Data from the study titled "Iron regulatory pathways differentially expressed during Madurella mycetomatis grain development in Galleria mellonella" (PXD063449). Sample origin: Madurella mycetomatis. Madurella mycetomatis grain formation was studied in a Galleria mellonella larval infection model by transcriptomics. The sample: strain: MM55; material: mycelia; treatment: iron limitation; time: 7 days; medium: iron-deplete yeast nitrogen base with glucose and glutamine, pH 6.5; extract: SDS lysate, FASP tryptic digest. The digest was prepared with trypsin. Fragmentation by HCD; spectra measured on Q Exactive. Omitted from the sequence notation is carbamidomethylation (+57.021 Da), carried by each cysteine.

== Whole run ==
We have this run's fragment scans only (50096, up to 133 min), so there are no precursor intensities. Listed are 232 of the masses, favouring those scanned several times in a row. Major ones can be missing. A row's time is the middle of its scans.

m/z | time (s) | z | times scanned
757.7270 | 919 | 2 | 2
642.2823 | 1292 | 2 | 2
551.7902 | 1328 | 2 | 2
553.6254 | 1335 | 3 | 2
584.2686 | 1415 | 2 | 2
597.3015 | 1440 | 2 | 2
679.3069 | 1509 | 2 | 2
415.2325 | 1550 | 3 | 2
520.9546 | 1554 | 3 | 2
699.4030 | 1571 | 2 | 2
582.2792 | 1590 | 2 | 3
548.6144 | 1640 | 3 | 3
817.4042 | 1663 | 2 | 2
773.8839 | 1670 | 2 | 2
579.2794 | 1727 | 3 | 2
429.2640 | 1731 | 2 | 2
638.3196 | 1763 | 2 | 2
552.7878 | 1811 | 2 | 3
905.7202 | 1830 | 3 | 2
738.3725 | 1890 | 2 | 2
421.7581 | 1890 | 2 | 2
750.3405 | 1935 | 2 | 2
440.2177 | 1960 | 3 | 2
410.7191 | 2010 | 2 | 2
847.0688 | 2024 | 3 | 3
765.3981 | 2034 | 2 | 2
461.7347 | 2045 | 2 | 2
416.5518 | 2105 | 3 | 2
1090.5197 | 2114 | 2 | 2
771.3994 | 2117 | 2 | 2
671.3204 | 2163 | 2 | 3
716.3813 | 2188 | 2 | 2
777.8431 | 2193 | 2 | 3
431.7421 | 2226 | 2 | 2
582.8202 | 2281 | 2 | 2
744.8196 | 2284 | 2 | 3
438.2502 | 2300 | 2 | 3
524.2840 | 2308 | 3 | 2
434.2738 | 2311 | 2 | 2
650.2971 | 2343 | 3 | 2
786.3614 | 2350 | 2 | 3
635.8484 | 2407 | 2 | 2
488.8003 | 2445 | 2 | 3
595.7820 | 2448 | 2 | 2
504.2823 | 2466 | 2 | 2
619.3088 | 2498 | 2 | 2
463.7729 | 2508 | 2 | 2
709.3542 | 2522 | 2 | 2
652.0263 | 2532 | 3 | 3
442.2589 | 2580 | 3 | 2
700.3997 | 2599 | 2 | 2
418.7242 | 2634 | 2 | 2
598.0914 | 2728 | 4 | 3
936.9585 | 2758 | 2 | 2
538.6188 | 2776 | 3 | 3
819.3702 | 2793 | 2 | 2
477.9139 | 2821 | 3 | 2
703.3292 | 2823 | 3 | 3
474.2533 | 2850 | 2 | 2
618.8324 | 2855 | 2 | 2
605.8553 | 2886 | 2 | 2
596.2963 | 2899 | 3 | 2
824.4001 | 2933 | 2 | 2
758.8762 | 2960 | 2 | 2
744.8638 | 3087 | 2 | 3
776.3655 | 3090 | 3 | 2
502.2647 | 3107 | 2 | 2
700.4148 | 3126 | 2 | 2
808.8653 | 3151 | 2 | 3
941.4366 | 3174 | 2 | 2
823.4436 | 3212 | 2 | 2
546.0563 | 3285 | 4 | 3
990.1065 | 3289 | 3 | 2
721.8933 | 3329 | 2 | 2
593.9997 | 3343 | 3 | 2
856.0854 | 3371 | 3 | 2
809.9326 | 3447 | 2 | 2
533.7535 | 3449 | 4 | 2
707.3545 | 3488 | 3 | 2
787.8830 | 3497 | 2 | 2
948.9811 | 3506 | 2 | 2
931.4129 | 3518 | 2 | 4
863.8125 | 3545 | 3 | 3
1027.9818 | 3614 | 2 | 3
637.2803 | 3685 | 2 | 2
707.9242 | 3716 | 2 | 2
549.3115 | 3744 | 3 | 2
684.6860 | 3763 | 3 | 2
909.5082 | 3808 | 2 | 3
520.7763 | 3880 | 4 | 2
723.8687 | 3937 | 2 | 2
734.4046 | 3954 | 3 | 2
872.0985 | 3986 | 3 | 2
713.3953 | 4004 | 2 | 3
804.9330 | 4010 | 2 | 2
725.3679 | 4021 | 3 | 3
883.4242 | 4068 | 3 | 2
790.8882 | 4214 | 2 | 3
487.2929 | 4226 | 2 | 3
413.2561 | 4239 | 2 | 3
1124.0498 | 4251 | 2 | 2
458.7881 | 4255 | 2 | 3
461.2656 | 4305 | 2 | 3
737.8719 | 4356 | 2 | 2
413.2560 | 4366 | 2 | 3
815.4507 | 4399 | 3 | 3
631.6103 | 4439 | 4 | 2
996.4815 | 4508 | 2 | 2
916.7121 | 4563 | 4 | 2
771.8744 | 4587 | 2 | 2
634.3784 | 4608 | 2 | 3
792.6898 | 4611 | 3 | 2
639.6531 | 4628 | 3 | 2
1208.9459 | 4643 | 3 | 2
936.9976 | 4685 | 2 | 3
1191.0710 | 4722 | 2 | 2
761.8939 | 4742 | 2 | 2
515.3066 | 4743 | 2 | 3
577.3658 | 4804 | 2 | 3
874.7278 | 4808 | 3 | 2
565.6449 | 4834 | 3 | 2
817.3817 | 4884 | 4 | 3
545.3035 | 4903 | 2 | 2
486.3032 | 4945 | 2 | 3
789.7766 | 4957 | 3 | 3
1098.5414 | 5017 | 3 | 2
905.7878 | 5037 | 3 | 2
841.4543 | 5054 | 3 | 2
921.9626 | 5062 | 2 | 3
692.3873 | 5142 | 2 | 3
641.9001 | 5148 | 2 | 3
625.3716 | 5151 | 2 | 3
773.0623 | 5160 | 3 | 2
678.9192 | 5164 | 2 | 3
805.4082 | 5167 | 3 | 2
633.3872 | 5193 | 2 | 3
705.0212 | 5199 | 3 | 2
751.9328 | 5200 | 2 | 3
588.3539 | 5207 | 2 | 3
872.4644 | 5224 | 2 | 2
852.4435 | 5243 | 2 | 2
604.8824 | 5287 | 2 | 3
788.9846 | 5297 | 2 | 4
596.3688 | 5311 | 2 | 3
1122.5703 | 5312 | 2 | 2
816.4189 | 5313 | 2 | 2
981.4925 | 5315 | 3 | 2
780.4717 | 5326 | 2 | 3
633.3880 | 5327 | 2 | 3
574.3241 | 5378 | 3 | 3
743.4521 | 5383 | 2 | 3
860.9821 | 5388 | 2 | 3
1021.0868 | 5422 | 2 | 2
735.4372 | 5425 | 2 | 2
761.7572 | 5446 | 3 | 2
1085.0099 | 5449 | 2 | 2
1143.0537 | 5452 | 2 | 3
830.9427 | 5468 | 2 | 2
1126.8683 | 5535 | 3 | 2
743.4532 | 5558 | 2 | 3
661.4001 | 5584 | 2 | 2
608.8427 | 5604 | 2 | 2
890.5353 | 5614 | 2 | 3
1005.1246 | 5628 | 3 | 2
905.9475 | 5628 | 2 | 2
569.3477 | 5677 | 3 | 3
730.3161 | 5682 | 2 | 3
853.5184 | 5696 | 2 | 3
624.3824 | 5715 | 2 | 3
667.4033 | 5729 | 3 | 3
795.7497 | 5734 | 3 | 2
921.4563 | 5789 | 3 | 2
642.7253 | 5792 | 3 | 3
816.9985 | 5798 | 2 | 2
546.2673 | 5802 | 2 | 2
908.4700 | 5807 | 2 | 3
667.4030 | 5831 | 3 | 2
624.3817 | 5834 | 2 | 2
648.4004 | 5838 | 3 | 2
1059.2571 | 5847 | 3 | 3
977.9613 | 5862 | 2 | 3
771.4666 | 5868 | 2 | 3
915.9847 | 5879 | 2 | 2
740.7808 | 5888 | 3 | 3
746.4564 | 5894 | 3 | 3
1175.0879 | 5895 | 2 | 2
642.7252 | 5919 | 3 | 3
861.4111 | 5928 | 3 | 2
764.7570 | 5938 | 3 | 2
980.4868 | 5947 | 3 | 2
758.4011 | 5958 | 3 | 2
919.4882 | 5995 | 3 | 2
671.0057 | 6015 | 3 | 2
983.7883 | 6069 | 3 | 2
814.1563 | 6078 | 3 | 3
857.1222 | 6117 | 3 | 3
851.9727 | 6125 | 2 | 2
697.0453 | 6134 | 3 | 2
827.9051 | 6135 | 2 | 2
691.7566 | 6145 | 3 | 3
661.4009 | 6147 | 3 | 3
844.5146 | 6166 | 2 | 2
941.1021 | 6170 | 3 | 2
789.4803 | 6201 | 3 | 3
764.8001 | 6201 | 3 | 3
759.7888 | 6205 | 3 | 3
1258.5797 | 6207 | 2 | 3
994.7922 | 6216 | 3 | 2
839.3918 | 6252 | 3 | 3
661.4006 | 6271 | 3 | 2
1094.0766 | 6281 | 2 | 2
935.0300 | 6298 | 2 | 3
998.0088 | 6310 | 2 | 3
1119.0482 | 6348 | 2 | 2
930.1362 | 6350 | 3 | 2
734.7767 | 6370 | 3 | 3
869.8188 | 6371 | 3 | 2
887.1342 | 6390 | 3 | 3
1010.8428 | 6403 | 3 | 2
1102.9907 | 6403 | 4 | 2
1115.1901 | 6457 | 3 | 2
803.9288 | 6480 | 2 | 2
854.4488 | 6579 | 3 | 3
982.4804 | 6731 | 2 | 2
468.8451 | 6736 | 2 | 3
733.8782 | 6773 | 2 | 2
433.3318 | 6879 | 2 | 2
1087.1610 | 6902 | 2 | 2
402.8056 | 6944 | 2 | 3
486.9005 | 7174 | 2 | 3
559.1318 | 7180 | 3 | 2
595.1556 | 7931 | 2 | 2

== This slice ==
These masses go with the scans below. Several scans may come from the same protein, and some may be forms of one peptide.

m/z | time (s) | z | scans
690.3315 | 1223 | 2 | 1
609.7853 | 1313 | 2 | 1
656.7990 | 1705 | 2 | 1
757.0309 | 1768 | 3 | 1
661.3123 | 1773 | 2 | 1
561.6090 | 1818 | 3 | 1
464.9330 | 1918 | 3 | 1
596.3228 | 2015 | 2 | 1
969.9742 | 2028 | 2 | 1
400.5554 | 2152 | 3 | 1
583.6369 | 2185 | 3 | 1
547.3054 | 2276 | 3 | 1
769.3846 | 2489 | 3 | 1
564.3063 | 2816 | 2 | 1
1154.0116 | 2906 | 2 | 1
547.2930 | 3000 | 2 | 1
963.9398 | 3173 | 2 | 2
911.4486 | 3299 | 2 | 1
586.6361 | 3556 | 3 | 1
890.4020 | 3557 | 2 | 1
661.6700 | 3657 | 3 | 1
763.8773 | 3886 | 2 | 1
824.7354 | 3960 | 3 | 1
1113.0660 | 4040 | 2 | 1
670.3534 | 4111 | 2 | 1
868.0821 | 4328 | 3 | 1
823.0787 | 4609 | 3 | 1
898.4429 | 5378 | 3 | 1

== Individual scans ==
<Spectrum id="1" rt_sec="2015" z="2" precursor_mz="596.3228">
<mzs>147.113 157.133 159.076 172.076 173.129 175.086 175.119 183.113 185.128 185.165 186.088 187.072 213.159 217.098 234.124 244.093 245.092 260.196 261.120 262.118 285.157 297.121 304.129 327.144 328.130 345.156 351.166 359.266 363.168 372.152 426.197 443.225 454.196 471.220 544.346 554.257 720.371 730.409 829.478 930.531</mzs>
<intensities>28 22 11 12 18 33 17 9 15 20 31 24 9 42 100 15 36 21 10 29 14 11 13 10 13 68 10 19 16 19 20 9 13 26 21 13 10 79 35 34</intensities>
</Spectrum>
Fragment assignments: 175.119 -> y1, 185.165 -> int. LV-CO, 213.159 -> int. LV, 234.124 -> a2, 245.092 -> b2-NH3, 262.118 -> b2, 345.156 -> b3-H2O, 363.168 -> b3, 730.409 -> y6, 829.478 -> y7, 930.531 -> y8
Proposed peptides:
#1 NFTVDDLLVR (confidence 0.75)
#2 another sequence or form (confidence 0.25)
Protein: Prothrombin (F2, P00735, Bos taurus), a common contaminant, if the peptide is right

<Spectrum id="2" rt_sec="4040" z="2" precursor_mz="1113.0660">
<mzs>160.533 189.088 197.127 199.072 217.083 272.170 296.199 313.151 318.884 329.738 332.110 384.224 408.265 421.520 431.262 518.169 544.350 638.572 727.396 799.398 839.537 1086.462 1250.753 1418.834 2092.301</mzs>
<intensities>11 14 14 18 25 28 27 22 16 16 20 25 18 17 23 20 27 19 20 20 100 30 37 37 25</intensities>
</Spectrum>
Fragment assignments: 189.088 -> a2, 197.127 -> int. VP, 199.072 -> b2-H2O, 217.083 -> b2, 296.199 -> int. VPV, 313.151 -> int. PTN, 332.110 -> b3, 431.262 -> y4, 518.169 -> b5, 544.350 -> y5, 839.537 -> y8, 1250.753 -> y12, 1418.834 -> y14
Proposed peptides:
#1 DTDADSTTPAPTNVPVVLNLGK (confidence 0.90)
Protein: Phosphatidylinositol transfer protein CSR1 (MMYC01_201343, A0A175WFN2)

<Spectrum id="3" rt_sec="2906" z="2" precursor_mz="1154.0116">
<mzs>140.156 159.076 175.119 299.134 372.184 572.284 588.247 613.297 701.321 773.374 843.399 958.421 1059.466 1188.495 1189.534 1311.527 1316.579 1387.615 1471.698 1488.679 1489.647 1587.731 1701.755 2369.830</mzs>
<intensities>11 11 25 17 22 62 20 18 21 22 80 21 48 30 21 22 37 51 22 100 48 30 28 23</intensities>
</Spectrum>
Fragment assignments: 159.076 -> b2, 175.119 -> y1, 299.134 -> b4-H2O, 572.284 -> y4, 588.247 -> b7-H2O, 701.321 -> y5, 843.399 -> y7, 958.421 -> y8, 1059.466 -> y9, 1188.495 -> y10, 1316.579 -> y11, 1387.615 -> y12, 1488.679 -> y13, 1587.731 -> y14, 1701.755 -> y15
Proposed peptides:
#1 ASGTMGTNVTAQETDAAESFYR (confidence 0.99)
Protein: Nucleoporin NSP1 (MMYC01_205050, A0A175W2T6)

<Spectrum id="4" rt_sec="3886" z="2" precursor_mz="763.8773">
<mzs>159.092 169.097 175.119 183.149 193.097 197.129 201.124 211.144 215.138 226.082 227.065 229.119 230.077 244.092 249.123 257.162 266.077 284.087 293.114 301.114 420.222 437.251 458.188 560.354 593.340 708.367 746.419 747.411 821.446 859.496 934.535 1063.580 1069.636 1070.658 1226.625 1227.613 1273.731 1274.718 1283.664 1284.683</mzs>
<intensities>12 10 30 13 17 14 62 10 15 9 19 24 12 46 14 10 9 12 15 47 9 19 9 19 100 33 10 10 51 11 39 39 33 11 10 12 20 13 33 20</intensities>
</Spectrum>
Fragment assignments: 175.119 -> y1, 226.082 -> b2-H2O, 227.065 -> b2-NH3, 244.092 -> b2, 257.162 -> y2-NH3, 284.087 -> b3-NH3, 293.114 -> int. YE, 301.114 -> b3, 420.222 -> y3-NH3, 437.251 -> y3, 593.340 -> y5, 708.367 -> y6, 821.446 -> y7, 934.535 -> y8, 1063.580 -> y9, 1283.664 -> y11
Proposed peptides:
#1 DQGYEILDGVYVR (confidence 0.99)
Protein: 1,3-beta-glucan synthase (MMYC01_201347, A0A175WHP8)
Another precursor seems to contribute: DINDVTGSLVGFPIIADKERK (3+), giving 229.119 -> b2, 458.188 -> b4, 560.354 -> y4, 746.419 -> y6, 859.496 -> y7, 1069.636 -> y9, 1273.731 -> y11

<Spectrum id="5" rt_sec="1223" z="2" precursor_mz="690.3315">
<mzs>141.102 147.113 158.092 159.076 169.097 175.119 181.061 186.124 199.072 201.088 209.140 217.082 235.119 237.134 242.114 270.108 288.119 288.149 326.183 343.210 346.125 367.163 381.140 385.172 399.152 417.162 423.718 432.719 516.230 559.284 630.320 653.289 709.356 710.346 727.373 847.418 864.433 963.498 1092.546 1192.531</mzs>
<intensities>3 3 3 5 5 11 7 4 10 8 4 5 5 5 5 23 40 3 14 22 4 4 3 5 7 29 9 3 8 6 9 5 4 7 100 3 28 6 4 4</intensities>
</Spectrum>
Fragment assignments: 141.102 -> int. PA-CO, 158.092 -> y1-NH3, 159.076 -> int. SA, 169.097 -> int. PA, 175.119 -> y1, 199.072 -> b2-H2O, 201.088 -> int. AE, 209.140 -> int. VH-CO, 217.082 -> b2, 235.119 -> int. HP, 237.134 -> int. VH, 270.108 -> b3-H2O, 288.119 -> b3, 326.183 -> y3-NH3, 343.210 -> y3, 385.172 -> int. PASE, 399.152 -> b4-H2O, 417.162 -> b4, 423.718 -> y8-H2O²⁺, 432.719 -> y8²⁺, 516.230 -> b5, 559.284 -> y5, 630.320 -> y6, 653.289 -> b6, 710.346 -> y7-NH3, 727.373 -> y7, 864.433 -> y8, 963.498 -> y9, 1092.546 -> y10
Proposed peptides:
#1 (ac)-SSAEVHPASEPAR (confidence 0.99)
Protein: NEDD8-activating enzyme E1 catalytic subunit (MMYC01_204584, A0A175W580)

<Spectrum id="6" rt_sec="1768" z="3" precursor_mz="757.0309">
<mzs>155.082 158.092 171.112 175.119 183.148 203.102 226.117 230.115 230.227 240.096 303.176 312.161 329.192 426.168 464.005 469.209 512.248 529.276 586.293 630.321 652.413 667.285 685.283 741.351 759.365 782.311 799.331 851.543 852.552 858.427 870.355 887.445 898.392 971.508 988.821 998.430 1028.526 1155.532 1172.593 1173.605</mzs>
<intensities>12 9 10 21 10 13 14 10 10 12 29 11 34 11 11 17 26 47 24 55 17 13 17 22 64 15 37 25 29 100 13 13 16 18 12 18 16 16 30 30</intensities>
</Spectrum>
Fragment assignments: 155.082 -> int. PG, 158.092 -> y1-NH3, 171.112 -> int. GI, 175.119 -> y1, 226.117 -> int. APG, 303.176 -> y2, 512.248 -> y4-NH3, 529.276 -> y4, 630.321 -> y5, 741.351 -> y6-H2O, 759.365 -> y6, 858.427 -> y7, 971.508 -> y8, 998.430 -> b14, 1028.526 -> y9, 1172.593 -> y11, 1173.605 -> y11 iso1
Proposed peptides:
#1 GAAPGGGGSGSGANVGSGIVETPEQR (confidence 0.90)
Protein: Cytochrome oxidase c assembly-domain-containing protein (MMYC01_210213, A0A175VPF7)

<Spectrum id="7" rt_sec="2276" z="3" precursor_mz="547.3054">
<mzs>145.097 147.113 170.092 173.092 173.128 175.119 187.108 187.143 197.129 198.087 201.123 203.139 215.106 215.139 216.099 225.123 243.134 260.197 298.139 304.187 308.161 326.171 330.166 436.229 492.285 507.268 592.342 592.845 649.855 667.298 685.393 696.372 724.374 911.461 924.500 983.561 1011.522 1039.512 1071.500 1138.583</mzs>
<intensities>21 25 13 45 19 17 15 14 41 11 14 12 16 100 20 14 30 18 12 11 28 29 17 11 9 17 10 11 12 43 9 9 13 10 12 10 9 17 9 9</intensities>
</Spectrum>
Fragment assignments: 147.113 -> y1, 215.139 -> a2, 225.123 -> b2-H2O, 243.134 -> b2, 260.197 -> y2, 298.139 -> int. PEA, 492.285 -> y9²⁺, 592.342 -> y11²⁺, 592.845 -> y11²⁺ iso1, 649.855 -> y12²⁺, 685.393 -> y6, 983.561 -> y9
Proposed peptides:
#1 ELVDSLAARPEAQLK (confidence 0.99)
Protein: NEDD8-activating enzyme E1 catalytic subunit (MMYC01_204584, A0A175W580)

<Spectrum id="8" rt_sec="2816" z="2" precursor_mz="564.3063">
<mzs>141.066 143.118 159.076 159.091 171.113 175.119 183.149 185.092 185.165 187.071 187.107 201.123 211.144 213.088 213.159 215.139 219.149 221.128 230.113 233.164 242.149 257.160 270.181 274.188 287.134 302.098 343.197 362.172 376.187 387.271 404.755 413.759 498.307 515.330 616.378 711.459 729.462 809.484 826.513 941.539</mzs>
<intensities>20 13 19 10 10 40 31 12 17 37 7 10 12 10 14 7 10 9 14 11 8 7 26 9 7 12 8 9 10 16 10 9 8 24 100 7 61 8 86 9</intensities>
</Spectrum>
Fragment assignments: 159.076 -> a2, 175.119 -> y1, 183.149 -> int. PL-CO, 185.092 -> int. DP-CO, 185.165 -> int. IV-CO, 187.071 -> b2, 211.144 -> int. PL, 213.088 -> int. DP, 213.159 -> int. IV, 215.139 -> int. LT, 230.113 -> int. TQ, 242.149 -> int. QI, 257.160 -> y2-NH3, 274.188 -> y2, 302.098 -> b3, 343.197 -> int. LTQ, 387.271 -> y3, 404.755 -> y7-H2O²⁺, 413.759 -> y7²⁺, 498.307 -> y4-NH3, 515.330 -> y4, 616.378 -> y5, 729.462 -> y6, 809.484 -> y7-NH3, 826.513 -> y7, 941.539 -> y8
Proposed peptides:
#1 ADDPLTQIVR (confidence 0.99)
Protein: Nucleoporin NSP1 (MMYC01_205050, A0A175W2T6)

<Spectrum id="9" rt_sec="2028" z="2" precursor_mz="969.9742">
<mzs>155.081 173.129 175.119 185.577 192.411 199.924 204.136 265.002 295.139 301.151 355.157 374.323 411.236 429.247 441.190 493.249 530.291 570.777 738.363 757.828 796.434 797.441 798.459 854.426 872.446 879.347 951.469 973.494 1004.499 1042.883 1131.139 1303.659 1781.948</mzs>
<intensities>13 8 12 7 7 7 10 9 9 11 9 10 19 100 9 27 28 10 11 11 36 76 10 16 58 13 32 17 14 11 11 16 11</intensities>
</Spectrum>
Fragment assignments: 204.136 -> y2, 429.247 -> y5, 530.291 -> y6, 854.426 -> y10-H2O, 872.446 -> y10, 973.494 -> y11, 1303.659 -> y15
Proposed peptides:
#1 GGLFSSSGATTTPSSATPGAGK (confidence 0.90)
Protein: Nucleoporin NSP1 (MMYC01_205050, A0A175W2T6)

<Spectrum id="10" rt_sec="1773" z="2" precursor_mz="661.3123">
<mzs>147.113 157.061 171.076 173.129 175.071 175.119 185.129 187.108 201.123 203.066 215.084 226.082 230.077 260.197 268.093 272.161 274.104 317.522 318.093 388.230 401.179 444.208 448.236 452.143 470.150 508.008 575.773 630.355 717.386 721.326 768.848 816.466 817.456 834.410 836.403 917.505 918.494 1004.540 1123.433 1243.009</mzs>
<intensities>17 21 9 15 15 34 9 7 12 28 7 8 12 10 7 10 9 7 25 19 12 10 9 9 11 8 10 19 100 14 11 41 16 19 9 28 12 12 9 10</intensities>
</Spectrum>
Fragment assignments: 173.129 -> int. TV-CO, 175.071 -> a2, 175.119 -> y1, 187.108 -> int. VS, 201.123 -> int. TV, 203.066 -> b2, 318.093 -> b3, 388.230 -> y3, 444.208 -> int. SLEN, 630.355 -> y5, 717.386 -> y6, 816.466 -> y7, 917.505 -> y8, 1004.540 -> y9
Proposed peptides:
#1 SDDSTVSLENVR (confidence 0.99)
Protein: Protein sum2 (MMYC01_201982, A0A175WF94)

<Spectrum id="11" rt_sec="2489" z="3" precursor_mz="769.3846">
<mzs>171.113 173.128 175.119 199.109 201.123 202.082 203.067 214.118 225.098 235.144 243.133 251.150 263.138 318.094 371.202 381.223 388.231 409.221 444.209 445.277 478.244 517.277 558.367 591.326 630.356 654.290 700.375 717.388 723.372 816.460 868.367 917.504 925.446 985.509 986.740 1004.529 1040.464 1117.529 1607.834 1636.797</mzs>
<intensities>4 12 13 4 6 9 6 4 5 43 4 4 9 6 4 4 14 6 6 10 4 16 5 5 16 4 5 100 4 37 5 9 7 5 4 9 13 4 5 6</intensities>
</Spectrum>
Compared with scan 10, the neutral mass is about 984.52 Da heavier. Shared peaks include that scan's y1, y3, y5, y6, y7, y8 and y9.
Fragment assignments: 173.128 -> int. SI-CO, 175.119 -> y1, 201.123 -> int. SI, 202.082 -> int. NS, 203.067 -> int. SD, 214.118 -> int. NV, 225.098 -> int. HS, 235.144 -> a2, 243.133 -> int. LE, 251.150 -> int. LH, 263.138 -> b2, 318.094 -> int. SDD, 371.202 -> y3-NH3, 388.231 -> y3, 409.221 -> int. GTLH, 444.209 -> int. SLEN, 517.277 -> y4, 630.356 -> y5, 717.388 -> y6, 816.460 -> y7, 917.504 -> y8, 985.509 -> b9, 1004.529 -> y9
Proposed peptides:
#1 YVGTLHSINSDDSTVSLENVR (confidence 0.90)
Protein: Protein sum2 (MMYC01_201982, A0A175WF94)

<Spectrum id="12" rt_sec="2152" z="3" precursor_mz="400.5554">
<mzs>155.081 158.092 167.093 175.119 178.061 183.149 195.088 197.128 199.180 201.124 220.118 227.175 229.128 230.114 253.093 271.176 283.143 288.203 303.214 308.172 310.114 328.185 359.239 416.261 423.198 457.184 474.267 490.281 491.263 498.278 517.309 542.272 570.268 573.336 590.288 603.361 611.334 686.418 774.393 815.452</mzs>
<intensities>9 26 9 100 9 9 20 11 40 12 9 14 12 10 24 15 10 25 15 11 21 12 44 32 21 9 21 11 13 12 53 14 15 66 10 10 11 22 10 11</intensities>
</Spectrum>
Fragment assignments: 158.092 -> y1-NH3, 175.119 -> y1, 271.176 -> y2-NH3, 288.203 -> y2, 308.172 -> b3, 310.114 -> int. GHD, 416.261 -> y3, 423.198 -> b4, 457.184 -> int. GHDF, 517.309 -> y4, 542.272 -> a5, 570.268 -> b5
Proposed peptides:
#1 LGHDFLTQIR (confidence 0.99)
Protein: Phosphatidylinositol transfer protein CSR1 (MMYC01_201343, A0A175WFN2)

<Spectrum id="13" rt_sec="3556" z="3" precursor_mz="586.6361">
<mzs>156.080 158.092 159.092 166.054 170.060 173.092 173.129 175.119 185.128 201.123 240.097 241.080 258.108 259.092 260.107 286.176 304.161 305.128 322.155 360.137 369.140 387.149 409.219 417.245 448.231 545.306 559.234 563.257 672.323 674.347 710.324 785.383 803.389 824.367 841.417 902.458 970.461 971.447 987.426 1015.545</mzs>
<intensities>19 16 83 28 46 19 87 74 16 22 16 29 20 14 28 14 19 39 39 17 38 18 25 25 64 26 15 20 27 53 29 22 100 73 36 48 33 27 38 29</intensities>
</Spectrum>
Fragment assignments: 158.092 -> y1-NH3, 173.092 -> b2, 175.119 -> y1, 304.161 -> y2, 369.140 -> int. EEQ-H2O, 387.149 -> int. EEQ, 417.245 -> y3, 545.306 -> y4, 559.234 -> b5, 672.323 -> b6, 674.347 -> y5, 785.383 -> y6-H2O, 803.389 -> y6, 902.458 -> y7, 1015.545 -> y8
Proposed peptides:
#1 ATEEQIALVEEQLER (confidence 0.99)
Protein: Cytochrome oxidase c assembly-domain-containing protein (MMYC01_210213, A0A175VPF7)

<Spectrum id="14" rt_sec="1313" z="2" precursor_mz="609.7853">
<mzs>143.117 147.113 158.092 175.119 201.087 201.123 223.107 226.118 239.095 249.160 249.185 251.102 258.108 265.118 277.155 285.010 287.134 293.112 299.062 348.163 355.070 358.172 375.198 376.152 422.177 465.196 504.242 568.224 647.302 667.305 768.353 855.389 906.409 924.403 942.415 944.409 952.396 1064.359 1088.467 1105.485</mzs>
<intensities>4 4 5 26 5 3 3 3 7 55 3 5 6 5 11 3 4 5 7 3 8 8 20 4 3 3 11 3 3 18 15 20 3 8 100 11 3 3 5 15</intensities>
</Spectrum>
Fragment assignments: 158.092 -> y1-NH3, 175.119 -> y1, 201.087 -> int. EA, 223.107 -> int. YS-CO, 249.160 -> a2, 251.102 -> int. YS, 265.118 -> int. TY, 277.155 -> b2, 287.134 -> y2-NH3, 293.112 -> int. YE, 358.172 -> y3-NH3, 375.198 -> y3, 465.196 -> int. TYEA, 504.242 -> y4, 667.305 -> y5, 768.353 -> y6, 855.389 -> y7, 924.403 -> y8-H2O, 942.415 -> y8, 1105.485 -> y9
Proposed peptides:
#1 LYSSTYEAER (confidence 0.99)
Protein: Nucleoporin NSP1 (MMYC01_205050, A0A175W2T6)

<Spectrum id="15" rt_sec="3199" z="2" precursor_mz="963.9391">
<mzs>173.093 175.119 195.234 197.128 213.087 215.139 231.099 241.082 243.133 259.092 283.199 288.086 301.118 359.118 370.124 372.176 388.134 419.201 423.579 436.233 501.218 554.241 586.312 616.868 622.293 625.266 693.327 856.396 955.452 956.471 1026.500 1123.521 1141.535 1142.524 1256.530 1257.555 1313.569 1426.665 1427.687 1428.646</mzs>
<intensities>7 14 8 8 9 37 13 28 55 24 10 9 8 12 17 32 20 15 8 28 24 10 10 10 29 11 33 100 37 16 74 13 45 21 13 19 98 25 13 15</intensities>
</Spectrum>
Fragment assignments: 175.119 -> y1, 215.139 -> a2, 231.099 -> int. EE-CO, 241.082 -> int. EE-H2O, 243.133 -> b2, 259.092 -> int. EE, 359.118 -> int. GDN(deam)A, 370.124 -> int. EEE-H2O, 372.176 -> b3, 388.134 -> int. EEE, 419.201 -> y3-NH3, 436.233 -> y3, 501.218 -> b4, 622.293 -> y5, 693.327 -> y6, 856.396 -> y7, 955.452 -> y8, 1026.500 -> y9, 1123.521 -> y10-H2O, 1141.535 -> y10, 1256.530 -> y11, 1313.569 -> y12, 1426.665 -> y13
Proposed peptides:
#1 IEEELGDN(deam)AVYAGENFR (confidence 0.99)
Protein: Enolase (MMYC01_204193, A0A175W3F4)

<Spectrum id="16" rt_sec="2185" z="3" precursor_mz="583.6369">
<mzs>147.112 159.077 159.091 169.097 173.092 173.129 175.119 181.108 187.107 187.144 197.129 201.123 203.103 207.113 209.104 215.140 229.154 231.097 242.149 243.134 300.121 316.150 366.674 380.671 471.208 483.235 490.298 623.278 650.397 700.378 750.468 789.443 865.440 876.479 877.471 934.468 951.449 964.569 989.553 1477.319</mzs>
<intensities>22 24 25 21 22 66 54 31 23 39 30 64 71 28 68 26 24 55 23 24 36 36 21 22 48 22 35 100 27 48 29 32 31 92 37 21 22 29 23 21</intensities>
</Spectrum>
Fragment assignments: 175.119 -> y1, 181.108 -> a2, 209.104 -> b2, 380.671 -> b7²⁺, 490.298 -> y4, 623.278 -> b6, 789.443 -> y7, 876.479 -> y8, 989.553 -> y9
Proposed peptides:
#1 HALDADHISAIDLTTR (confidence 0.90)
Protein: Nickel/cobalt efflux system (MMYC01_203210, A0A175VXR0)

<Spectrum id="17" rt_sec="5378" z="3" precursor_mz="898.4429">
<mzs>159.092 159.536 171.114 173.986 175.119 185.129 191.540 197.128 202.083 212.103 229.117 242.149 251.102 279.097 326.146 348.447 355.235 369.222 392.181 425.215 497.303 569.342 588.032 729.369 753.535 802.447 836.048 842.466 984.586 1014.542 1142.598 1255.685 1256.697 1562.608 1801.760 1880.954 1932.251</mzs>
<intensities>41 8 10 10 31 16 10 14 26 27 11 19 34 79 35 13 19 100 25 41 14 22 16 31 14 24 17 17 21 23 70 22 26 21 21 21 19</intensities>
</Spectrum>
Fragment assignments: -
Proposed peptides: no reliable match

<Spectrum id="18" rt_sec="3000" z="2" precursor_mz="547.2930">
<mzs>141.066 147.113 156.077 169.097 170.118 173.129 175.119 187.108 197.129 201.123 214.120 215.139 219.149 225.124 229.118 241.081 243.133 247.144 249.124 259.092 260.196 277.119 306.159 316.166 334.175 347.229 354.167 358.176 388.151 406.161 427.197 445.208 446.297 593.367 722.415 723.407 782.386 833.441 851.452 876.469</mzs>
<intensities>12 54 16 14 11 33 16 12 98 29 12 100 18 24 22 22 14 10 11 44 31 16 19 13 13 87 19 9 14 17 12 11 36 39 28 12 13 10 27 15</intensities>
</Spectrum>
Fragment assignments: 147.113 -> y1, 169.097 -> int. VS-H2O, 173.129 -> int. SL-CO, 187.108 -> int. VS, 201.123 -> int. SL, 215.139 -> a2, 219.149 -> int. FV-CO, 225.124 -> b2-H2O, 241.081 -> int. EE-H2O, 243.133 -> b2, 247.144 -> int. FV, 249.124 -> int. EF-CO, 259.092 -> int. EE, 260.196 -> y2, 277.119 -> int. EF, 316.166 -> int. FVS-H2O, 334.175 -> int. FVS, 347.229 -> y3, 354.167 -> b3-H2O, 388.151 -> int. EEF-H2O, 406.161 -> int. EEF, 446.297 -> y4, 593.367 -> y5, 722.415 -> y6, 833.441 -> y7-H2O, 851.452 -> y7
Proposed peptides:
#1 ELEEFVSLK (confidence 0.99)
Protein: Phosphatidylinositol transfer protein CSR1 (MMYC01_201343, A0A175WFN2)

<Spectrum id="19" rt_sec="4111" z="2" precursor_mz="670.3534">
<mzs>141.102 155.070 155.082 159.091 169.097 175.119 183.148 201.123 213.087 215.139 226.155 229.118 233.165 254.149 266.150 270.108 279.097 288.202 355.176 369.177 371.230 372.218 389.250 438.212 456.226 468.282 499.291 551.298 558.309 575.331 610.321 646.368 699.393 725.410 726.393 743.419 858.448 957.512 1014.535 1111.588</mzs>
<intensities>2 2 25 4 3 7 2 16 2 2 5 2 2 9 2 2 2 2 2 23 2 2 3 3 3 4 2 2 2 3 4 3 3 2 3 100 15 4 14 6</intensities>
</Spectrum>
Fragment assignments: 141.102 -> int. PA-CO, 155.082 -> int. PG, 159.091 -> imm(W), 169.097 -> int. PA, 175.119 -> y1, 201.123 -> a2, 213.087 -> int. DP, 215.139 -> int. TL, 229.118 -> b2, 254.149 -> int. PGV, 288.202 -> y2, 355.176 -> int. PAW, 369.177 -> int. PGVD, 372.218 -> y6²⁺, 389.250 -> y3, 456.226 -> int. PAWT, 558.309 -> y4-NH3, 575.331 -> y4, 646.368 -> y5, 725.410 -> y6-H2O, 726.393 -> y6-NH3, 743.419 -> y6, 858.448 -> y7, 957.512 -> y8, 1014.535 -> y9, 1111.588 -> y10
Proposed peptides:
#1 DLPGVDPAWTLR (confidence 0.99)
Protein: NEDD8-activating enzyme E1 catalytic subunit (MMYC01_204584, A0A175W580)

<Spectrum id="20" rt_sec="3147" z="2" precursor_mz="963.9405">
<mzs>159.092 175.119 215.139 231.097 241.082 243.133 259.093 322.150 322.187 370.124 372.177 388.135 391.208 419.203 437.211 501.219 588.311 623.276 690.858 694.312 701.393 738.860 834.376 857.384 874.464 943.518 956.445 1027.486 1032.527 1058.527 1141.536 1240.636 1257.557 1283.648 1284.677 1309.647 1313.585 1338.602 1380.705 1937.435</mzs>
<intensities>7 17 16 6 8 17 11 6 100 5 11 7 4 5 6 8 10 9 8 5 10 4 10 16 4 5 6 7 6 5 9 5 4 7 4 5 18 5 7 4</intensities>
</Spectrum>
The same precursor as scan 15. A modification may sit on another residue here, which would move the fragments between the two sites. The peaks in common include scan 15's b2, b3, b4, y1, y10 and y12.
Fragment assignments: 175.119 -> y1, 215.139 -> a2, 231.097 -> int. EE-CO, 241.082 -> int. EE-H2O, 243.133 -> b2, 259.093 -> int. EE, 322.187 -> y2, 370.124 -> int. EEE-H2O, 372.177 -> b3, 388.135 -> int. EEE, 419.203 -> y3-H2O, 437.211 -> y3, 501.219 -> b4, 623.276 -> y5, 694.312 -> y6, 834.376 -> y15-NH3²⁺, 857.384 -> y7, 956.445 -> y8, 1027.486 -> y9, 1141.536 -> y10, 1313.585 -> y12
Proposed peptides:
#1 IEEELGDNAVYAGEN(deam)FR (confidence 0.99)
Protein: Enolase (MMYC01_204193, A0A175W3F4)

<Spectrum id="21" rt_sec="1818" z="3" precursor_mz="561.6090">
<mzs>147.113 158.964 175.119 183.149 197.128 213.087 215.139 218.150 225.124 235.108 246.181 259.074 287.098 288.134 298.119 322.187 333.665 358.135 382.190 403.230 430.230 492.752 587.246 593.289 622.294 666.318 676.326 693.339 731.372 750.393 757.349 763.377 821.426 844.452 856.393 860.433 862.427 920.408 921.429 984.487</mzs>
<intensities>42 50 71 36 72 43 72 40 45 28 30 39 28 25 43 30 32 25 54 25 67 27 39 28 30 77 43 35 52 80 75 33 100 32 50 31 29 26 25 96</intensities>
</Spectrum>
Fragment assignments: 147.113 -> y1, 215.139 -> a2, 225.124 -> b2-H2O, 287.098 -> int. GDN, 358.135 -> int. GDNA, 492.752 -> y8²⁺, 750.393 -> y6, 821.426 -> y7, 984.487 -> y8
Proposed peptides:
#1 ELGDNAVYAGENFRK (confidence 0.85)
#2 another sequence or form (confidence 0.15)
Protein: Enolase (MMYC01_204193, A0A175W3F4)

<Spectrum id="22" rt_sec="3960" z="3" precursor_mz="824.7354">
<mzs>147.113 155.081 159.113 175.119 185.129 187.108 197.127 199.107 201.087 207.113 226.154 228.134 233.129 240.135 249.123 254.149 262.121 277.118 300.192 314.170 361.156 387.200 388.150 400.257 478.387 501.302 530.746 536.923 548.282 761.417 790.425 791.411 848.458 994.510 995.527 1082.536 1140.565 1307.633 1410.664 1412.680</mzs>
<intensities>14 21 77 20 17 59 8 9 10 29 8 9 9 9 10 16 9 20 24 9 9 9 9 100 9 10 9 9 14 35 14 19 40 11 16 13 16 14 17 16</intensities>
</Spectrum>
Fragment assignments: 147.113 -> y1, 155.081 -> int. PG, 159.113 -> a2, 185.129 -> int. LA, 187.108 -> b2, 199.107 -> int. TP, 201.087 -> int. AE, 249.123 -> int. EF-CO, 254.149 -> int. PGV, 277.118 -> int. EF, 300.192 -> b3, 314.170 -> int. LAE, 400.257 -> y4, 501.302 -> y5, 761.417 -> y7, 848.458 -> y8, 1307.633 -> y12
Proposed peptides:
#1 SVLAEFEEMKMDNVSPYTPGVK with an M+1 precursor (confidence 0.90)
Protein: 1,3-beta-glucan synthase (MMYC01_201347, A0A175WHP8)

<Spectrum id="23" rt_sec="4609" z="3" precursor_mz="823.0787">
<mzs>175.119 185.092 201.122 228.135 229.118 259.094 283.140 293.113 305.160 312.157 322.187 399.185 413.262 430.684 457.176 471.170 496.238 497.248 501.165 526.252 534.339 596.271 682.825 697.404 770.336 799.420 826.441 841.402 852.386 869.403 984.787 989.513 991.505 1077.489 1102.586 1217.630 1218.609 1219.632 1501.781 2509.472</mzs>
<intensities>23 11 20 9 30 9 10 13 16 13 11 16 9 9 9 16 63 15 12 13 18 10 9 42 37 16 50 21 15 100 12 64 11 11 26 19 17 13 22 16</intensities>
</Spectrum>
Fragment assignments: 175.119 -> y1, 185.092 -> int. PS, 201.122 -> int. EV-CO, 229.118 -> int. EV, 259.094 -> int. EE, 283.140 -> b3-NH3, 293.113 -> int. YE, 305.160 -> y2-NH3, 322.187 -> y2, 399.185 -> int. PSVD, 471.170 -> int. PDEE, 496.238 -> int. PPSVD, 534.339 -> y4, 682.825 -> b13²⁺, 697.404 -> y5, 770.336 -> b7, 799.420 -> y13²⁺, 826.441 -> y6, 841.402 -> a8, 852.386 -> b8-NH3, 869.403 -> b8, 989.513 -> y7, 1102.586 -> y8, 1217.630 -> y9
Proposed peptides:
#1 KGNPDEEVPPSVDLYEYIVFR with an M+1 precursor (confidence 0.99)
Protein: Protein sum2 (MMYC01_201982, A0A175WF94)

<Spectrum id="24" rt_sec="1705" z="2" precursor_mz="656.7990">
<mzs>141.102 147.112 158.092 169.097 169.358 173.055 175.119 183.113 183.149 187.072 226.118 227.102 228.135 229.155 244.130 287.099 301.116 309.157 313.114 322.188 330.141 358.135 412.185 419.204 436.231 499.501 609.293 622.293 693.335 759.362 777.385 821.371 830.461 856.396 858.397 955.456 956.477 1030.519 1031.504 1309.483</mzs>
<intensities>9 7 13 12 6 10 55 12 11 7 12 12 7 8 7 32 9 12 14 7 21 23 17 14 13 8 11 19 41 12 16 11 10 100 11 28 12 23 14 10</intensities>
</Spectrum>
Compared with scan 15, this peptide measures about 614.28 Da lighter. Recurring here: that scan's y1, y3, y5, y6, y7 and y8.
Fragment assignments: 158.092 -> y1-NH3, 173.055 -> b2, 175.119 -> y1, 187.072 -> int. GE, 287.099 -> b3, 301.116 -> int. DNA, 322.188 -> y2, 330.141 -> a4, 358.135 -> b4, 419.204 -> y3-NH3, 436.231 -> y3, 622.293 -> y5, 693.335 -> y6, 856.396 -> y7, 955.456 -> y8
Proposed peptides:
#1 GDNAVYAGENFR (confidence 0.99)
Protein: Enolase (MMYC01_204193, A0A175W3F4)

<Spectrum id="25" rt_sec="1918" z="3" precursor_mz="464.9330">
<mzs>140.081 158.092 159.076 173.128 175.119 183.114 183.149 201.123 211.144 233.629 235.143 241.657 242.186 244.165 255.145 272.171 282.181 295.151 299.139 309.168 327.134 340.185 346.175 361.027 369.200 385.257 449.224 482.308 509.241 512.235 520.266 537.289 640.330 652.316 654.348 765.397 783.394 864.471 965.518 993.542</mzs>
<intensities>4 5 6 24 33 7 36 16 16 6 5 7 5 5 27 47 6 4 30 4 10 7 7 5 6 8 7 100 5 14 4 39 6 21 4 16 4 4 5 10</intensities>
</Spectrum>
Fragment assignments: 158.092 -> y1-NH3, 159.076 -> b2, 173.128 -> int. SL-CO, 175.119 -> y1, 183.114 -> int. SL-H2O, 183.149 -> int. PL-CO, 201.123 -> int. SL, 211.144 -> int. PL, 241.657 -> y4²⁺, 242.186 -> int. LK, 244.165 -> a3, 255.145 -> y2-NH3, 272.171 -> y2, 340.185 -> int. PLE, 385.257 -> y3, 482.308 -> y4, 512.235 -> int. PLEGD, 654.348 -> y6, 765.397 -> y7-H2O, 783.394 -> y7, 993.542 -> y9
Proposed peptides:
#1 ASLKPLEGDPIPR (confidence 0.99)
Protein: Cyanovirin-N (MMYC01_204539, A0A175VWI6)
Another precursor seems to contribute: YYVTVIDAPGHR (3+), giving 327.134 -> b2, 369.200 -> y3, 537.289 -> y5, 652.316 -> y6, 864.471 -> y8, 965.518 -> y9

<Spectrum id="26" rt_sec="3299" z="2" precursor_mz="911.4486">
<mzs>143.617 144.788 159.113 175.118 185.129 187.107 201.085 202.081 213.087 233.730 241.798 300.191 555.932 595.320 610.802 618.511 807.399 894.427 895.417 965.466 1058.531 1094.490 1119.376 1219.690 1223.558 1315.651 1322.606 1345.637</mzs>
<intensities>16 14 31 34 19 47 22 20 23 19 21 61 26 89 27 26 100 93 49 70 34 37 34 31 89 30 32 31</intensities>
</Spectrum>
Fragment assignments: 159.113 -> a2, 175.118 -> y1, 185.129 -> int. IA, 187.107 -> b2, 201.085 -> int. AE, 213.087 -> int. PD, 300.191 -> b3, 595.320 -> y5, 807.399 -> y7, 894.427 -> y8, 965.466 -> y9, 1223.558 -> y11, 1322.606 -> y12
Proposed peptides:
#1 SVIAEVEEASPDVYGTR (confidence 0.99)
Protein: tRNA (guanine(26)-N(2))-dimethyltransferase (MMYC01_208703, A0A175VTD6)

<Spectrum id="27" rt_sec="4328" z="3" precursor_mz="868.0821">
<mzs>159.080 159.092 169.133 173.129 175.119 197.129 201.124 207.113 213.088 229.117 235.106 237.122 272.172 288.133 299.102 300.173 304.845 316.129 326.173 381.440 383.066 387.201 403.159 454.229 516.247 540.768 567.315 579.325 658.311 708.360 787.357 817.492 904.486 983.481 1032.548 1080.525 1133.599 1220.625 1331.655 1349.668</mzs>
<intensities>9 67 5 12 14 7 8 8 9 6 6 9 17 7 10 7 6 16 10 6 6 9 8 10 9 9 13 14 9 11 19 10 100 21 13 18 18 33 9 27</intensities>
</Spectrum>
Fragment assignments: 175.119 -> y1, 207.113 -> a2, 235.106 -> b2, 272.172 -> y2, 540.768 -> y10²⁺, 787.357 -> y7, 983.481 -> y9, 1080.525 -> y10
Proposed peptides:
#1 AYPDLQIAYLDEEPPVAEGEEPR with an M+1 precursor (confidence 0.85)
#2 another sequence or form (confidence 0.15)
Protein: 1,3-beta-glucan synthase (MMYC01_201347, A0A175WHP8)

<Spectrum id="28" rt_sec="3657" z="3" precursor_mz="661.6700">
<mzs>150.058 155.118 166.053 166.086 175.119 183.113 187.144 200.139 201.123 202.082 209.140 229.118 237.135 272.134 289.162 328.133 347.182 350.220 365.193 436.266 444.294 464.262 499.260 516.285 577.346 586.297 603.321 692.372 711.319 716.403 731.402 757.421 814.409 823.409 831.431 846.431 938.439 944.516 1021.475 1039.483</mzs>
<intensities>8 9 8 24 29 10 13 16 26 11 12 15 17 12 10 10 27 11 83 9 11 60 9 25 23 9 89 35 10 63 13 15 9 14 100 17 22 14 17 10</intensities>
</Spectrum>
Fragment assignments: 175.119 -> y1, 183.113 -> int. IS-H2O, 200.139 -> a2, 201.123 -> int. IS, 202.082 -> int. SN, 209.140 -> int. HV-CO, 229.118 -> int. ID, 237.135 -> int. HV, 272.134 -> y2-NH3, 289.162 -> y2, 347.182 -> b3-H2O, 350.220 -> int. IHV, 365.193 -> b3, 436.266 -> a4, 464.262 -> b4, 499.260 -> y4-NH3, 516.285 -> y4, 577.346 -> b5, 586.297 -> y5-NH3, 603.321 -> y5, 692.372 -> b6, 716.403 -> y6, 814.409 -> y7-NH3, 823.409 -> b7, 831.431 -> y7, 938.439 -> b8, 944.516 -> y8, 1021.475 -> b9-H2O, 1039.483 -> b9
Proposed peptides:
#1 NIHVIDMDTIDISNLNR (confidence 0.99)
Protein: NEDD8-activating enzyme E1 catalytic subunit (MMYC01_204584, A0A175W580)

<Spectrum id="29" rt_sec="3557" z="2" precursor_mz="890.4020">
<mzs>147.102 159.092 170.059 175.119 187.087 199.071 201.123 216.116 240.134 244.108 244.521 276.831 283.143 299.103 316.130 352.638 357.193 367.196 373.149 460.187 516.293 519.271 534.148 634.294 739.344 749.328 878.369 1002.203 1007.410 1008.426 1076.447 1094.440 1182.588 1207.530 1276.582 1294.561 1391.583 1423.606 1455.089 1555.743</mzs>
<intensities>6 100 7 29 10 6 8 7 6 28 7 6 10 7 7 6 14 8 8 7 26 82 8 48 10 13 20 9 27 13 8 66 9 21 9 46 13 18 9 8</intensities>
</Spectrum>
Fragment assignments: 159.092 -> imm(W), 175.119 -> y1, 201.123 -> int. SL, 244.108 -> int. GW, 316.130 -> int. WE, 357.193 -> b3, 373.149 -> int. GWE, 460.187 -> int. GWES, 519.271 -> y5, 634.294 -> y6, 749.328 -> y7, 878.369 -> y8, 1007.410 -> y9, 1094.440 -> y10, 1207.530 -> y11, 1294.561 -> y12, 1423.606 -> y13
Proposed peptides:
#1 LGWESLSEEDDGMGVR (confidence 0.90)
Protein: Cytochrome oxidase c assembly-domain-containing protein (MMYC01_210213, A0A175VPF7)

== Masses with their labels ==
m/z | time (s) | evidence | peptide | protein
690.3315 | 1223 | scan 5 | (ac)-SSAEVHPASEPAR | NEDD8-activating enzyme E1 catalytic subunit (A0A175W580)
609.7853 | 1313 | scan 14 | LYSSTYEAER | Nucleoporin NSP1 (A0A175W2T6)
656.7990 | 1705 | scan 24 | GDNAVYAGENFR | Enolase (A0A175W3F4)
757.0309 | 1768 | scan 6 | GAAPGGGGSGSGANVGSGIVETPEQR | Cytochrome oxidase c assembly-domain-containing protein (A0A175VPF7)
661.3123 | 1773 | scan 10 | SDDSTVSLENVR | Protein sum2 (A0A175WF94)
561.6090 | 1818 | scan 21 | ELGDNAVYAGENFRK | Enolase (A0A175W3F4)
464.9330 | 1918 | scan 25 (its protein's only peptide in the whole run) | ASLKPLEGDPIPR | Cyanovirin-N (A0A175VWI6) (rests on one peptide)
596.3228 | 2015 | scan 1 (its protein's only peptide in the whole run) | NFTVDDLLVR (uncertain) | F2 of Bos taurus, a contaminant, if the peptide is right (rests on one peptide)
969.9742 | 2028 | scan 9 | GGLFSSSGATTTPSSATPGAGK | Nucleoporin NSP1 (A0A175W2T6)
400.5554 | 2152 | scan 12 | LGHDFLTQIR | Phosphatidylinositol transfer protein CSR1 (A0A175WFN2)
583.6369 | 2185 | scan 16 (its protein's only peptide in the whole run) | HALDADHISAIDLTTR | Nickel/cobalt efflux system (A0A175VXR0) (rests on one peptide)
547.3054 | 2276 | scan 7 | ELVDSLAARPEAQLK | NEDD8-activating enzyme E1 catalytic subunit (A0A175W580)
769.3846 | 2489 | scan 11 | YVGTLHSINSDDSTVSLENVR | Protein sum2 (A0A175WF94)
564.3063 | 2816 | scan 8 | ADDPLTQIVR | Nucleoporin NSP1 (A0A175W2T6)
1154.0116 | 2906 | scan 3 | ASGTMGTNVTAQETDAAESFYR | Nucleoporin NSP1 (A0A175W2T6)
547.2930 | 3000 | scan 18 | ELEEFVSLK | Phosphatidylinositol transfer protein CSR1 (A0A175WFN2)
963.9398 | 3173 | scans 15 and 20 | IEEELGDNAVYAGEN(deam)FR | Enolase (A0A175W3F4)
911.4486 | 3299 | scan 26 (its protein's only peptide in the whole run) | SVIAEVEEASPDVYGTR | tRNA (guanine(26)-N(2))-dimethyltransferase (A0A175VTD6) (rests on one peptide)
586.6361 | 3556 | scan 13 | ATEEQIALVEEQLER | Cytochrome oxidase c assembly-domain-containing protein (A0A175VPF7)
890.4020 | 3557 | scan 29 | LGWESLSEEDDGMGVR | Cytochrome oxidase c assembly-domain-containing protein (A0A175VPF7)
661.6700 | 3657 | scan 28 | NIHVIDMDTIDISNLNR | NEDD8-activating enzyme E1 catalytic subunit (A0A175W580)
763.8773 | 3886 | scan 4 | DQGYEILDGVYVR | 1,3-beta-glucan synthase (A0A175WHP8)
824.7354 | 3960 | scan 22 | SVLAEFEEMKMDNVSPYTPGVK with an M+1 precursor | 1,3-beta-glucan synthase (A0A175WHP8)
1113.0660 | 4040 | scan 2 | DTDADSTTPAPTNVPVVLNLGK | Phosphatidylinositol transfer protein CSR1 (A0A175WFN2)
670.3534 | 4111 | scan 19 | DLPGVDPAWTLR | NEDD8-activating enzyme E1 catalytic subunit (A0A175W580)
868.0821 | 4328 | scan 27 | AYPDLQIAYLDEEPPVAEGEEPR with an M+1 precursor | 1,3-beta-glucan synthase (A0A175WHP8)
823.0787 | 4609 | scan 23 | KGNPDEEVPPSVDLYEYIVFR with an M+1 precursor | Protein sum2 (A0A175WF94)
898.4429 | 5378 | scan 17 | unassigned | -

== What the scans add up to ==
- Scans 2, 12 and 18: 3 peptides of Phosphatidylinositol transfer protein CSR1 (MMYC01_201343, A0A175WFN2). These scans cover residues 77-98, 197-206 and 335-343 of its 484 residues.
- Scans 3, 8, 9 and 14: 4 peptides of Nucleoporin NSP1 (MMYC01_205050, A0A175W2T6). These scans cover residues 74-95, 511-520, 612-621 and 650-671 of its 678 residues.
- Scans 4, 22 and 27: 3 peptides of 1,3-beta-glucan synthase (MMYC01_201347, A0A175WHP8). These scans cover residues 411-423, 1074-1096 and 1167-1188 of its 1919 residues.
- Scans 5, 7, 19 and 28: 4 peptides of NEDD8-activating enzyme E1 catalytic subunit (MMYC01_204584, A0A175W580). These scans cover residues 2-14, 71-87 and 346-372 of its 433 residues.
- Scans 6, 13 and 29: 3 peptides of Cytochrome oxidase c assembly-domain-containing protein (MMYC01_210213, A0A175VPF7). These scans cover residues 40-65, 159-173 and 269-284 of its 345 residues.
- Scans 10, 11 and 23: 3 peptides of Protein sum2 (MMYC01_201982, A0A175WF94). These scans cover residues 19-39 and 47-67 of its 111 residues.
- Scans 15, 20, 21 and 24: 3 peptides of Enolase (MMYC01_204193, A0A175W3F4). These scans cover residues 417-434 of its 438 residues.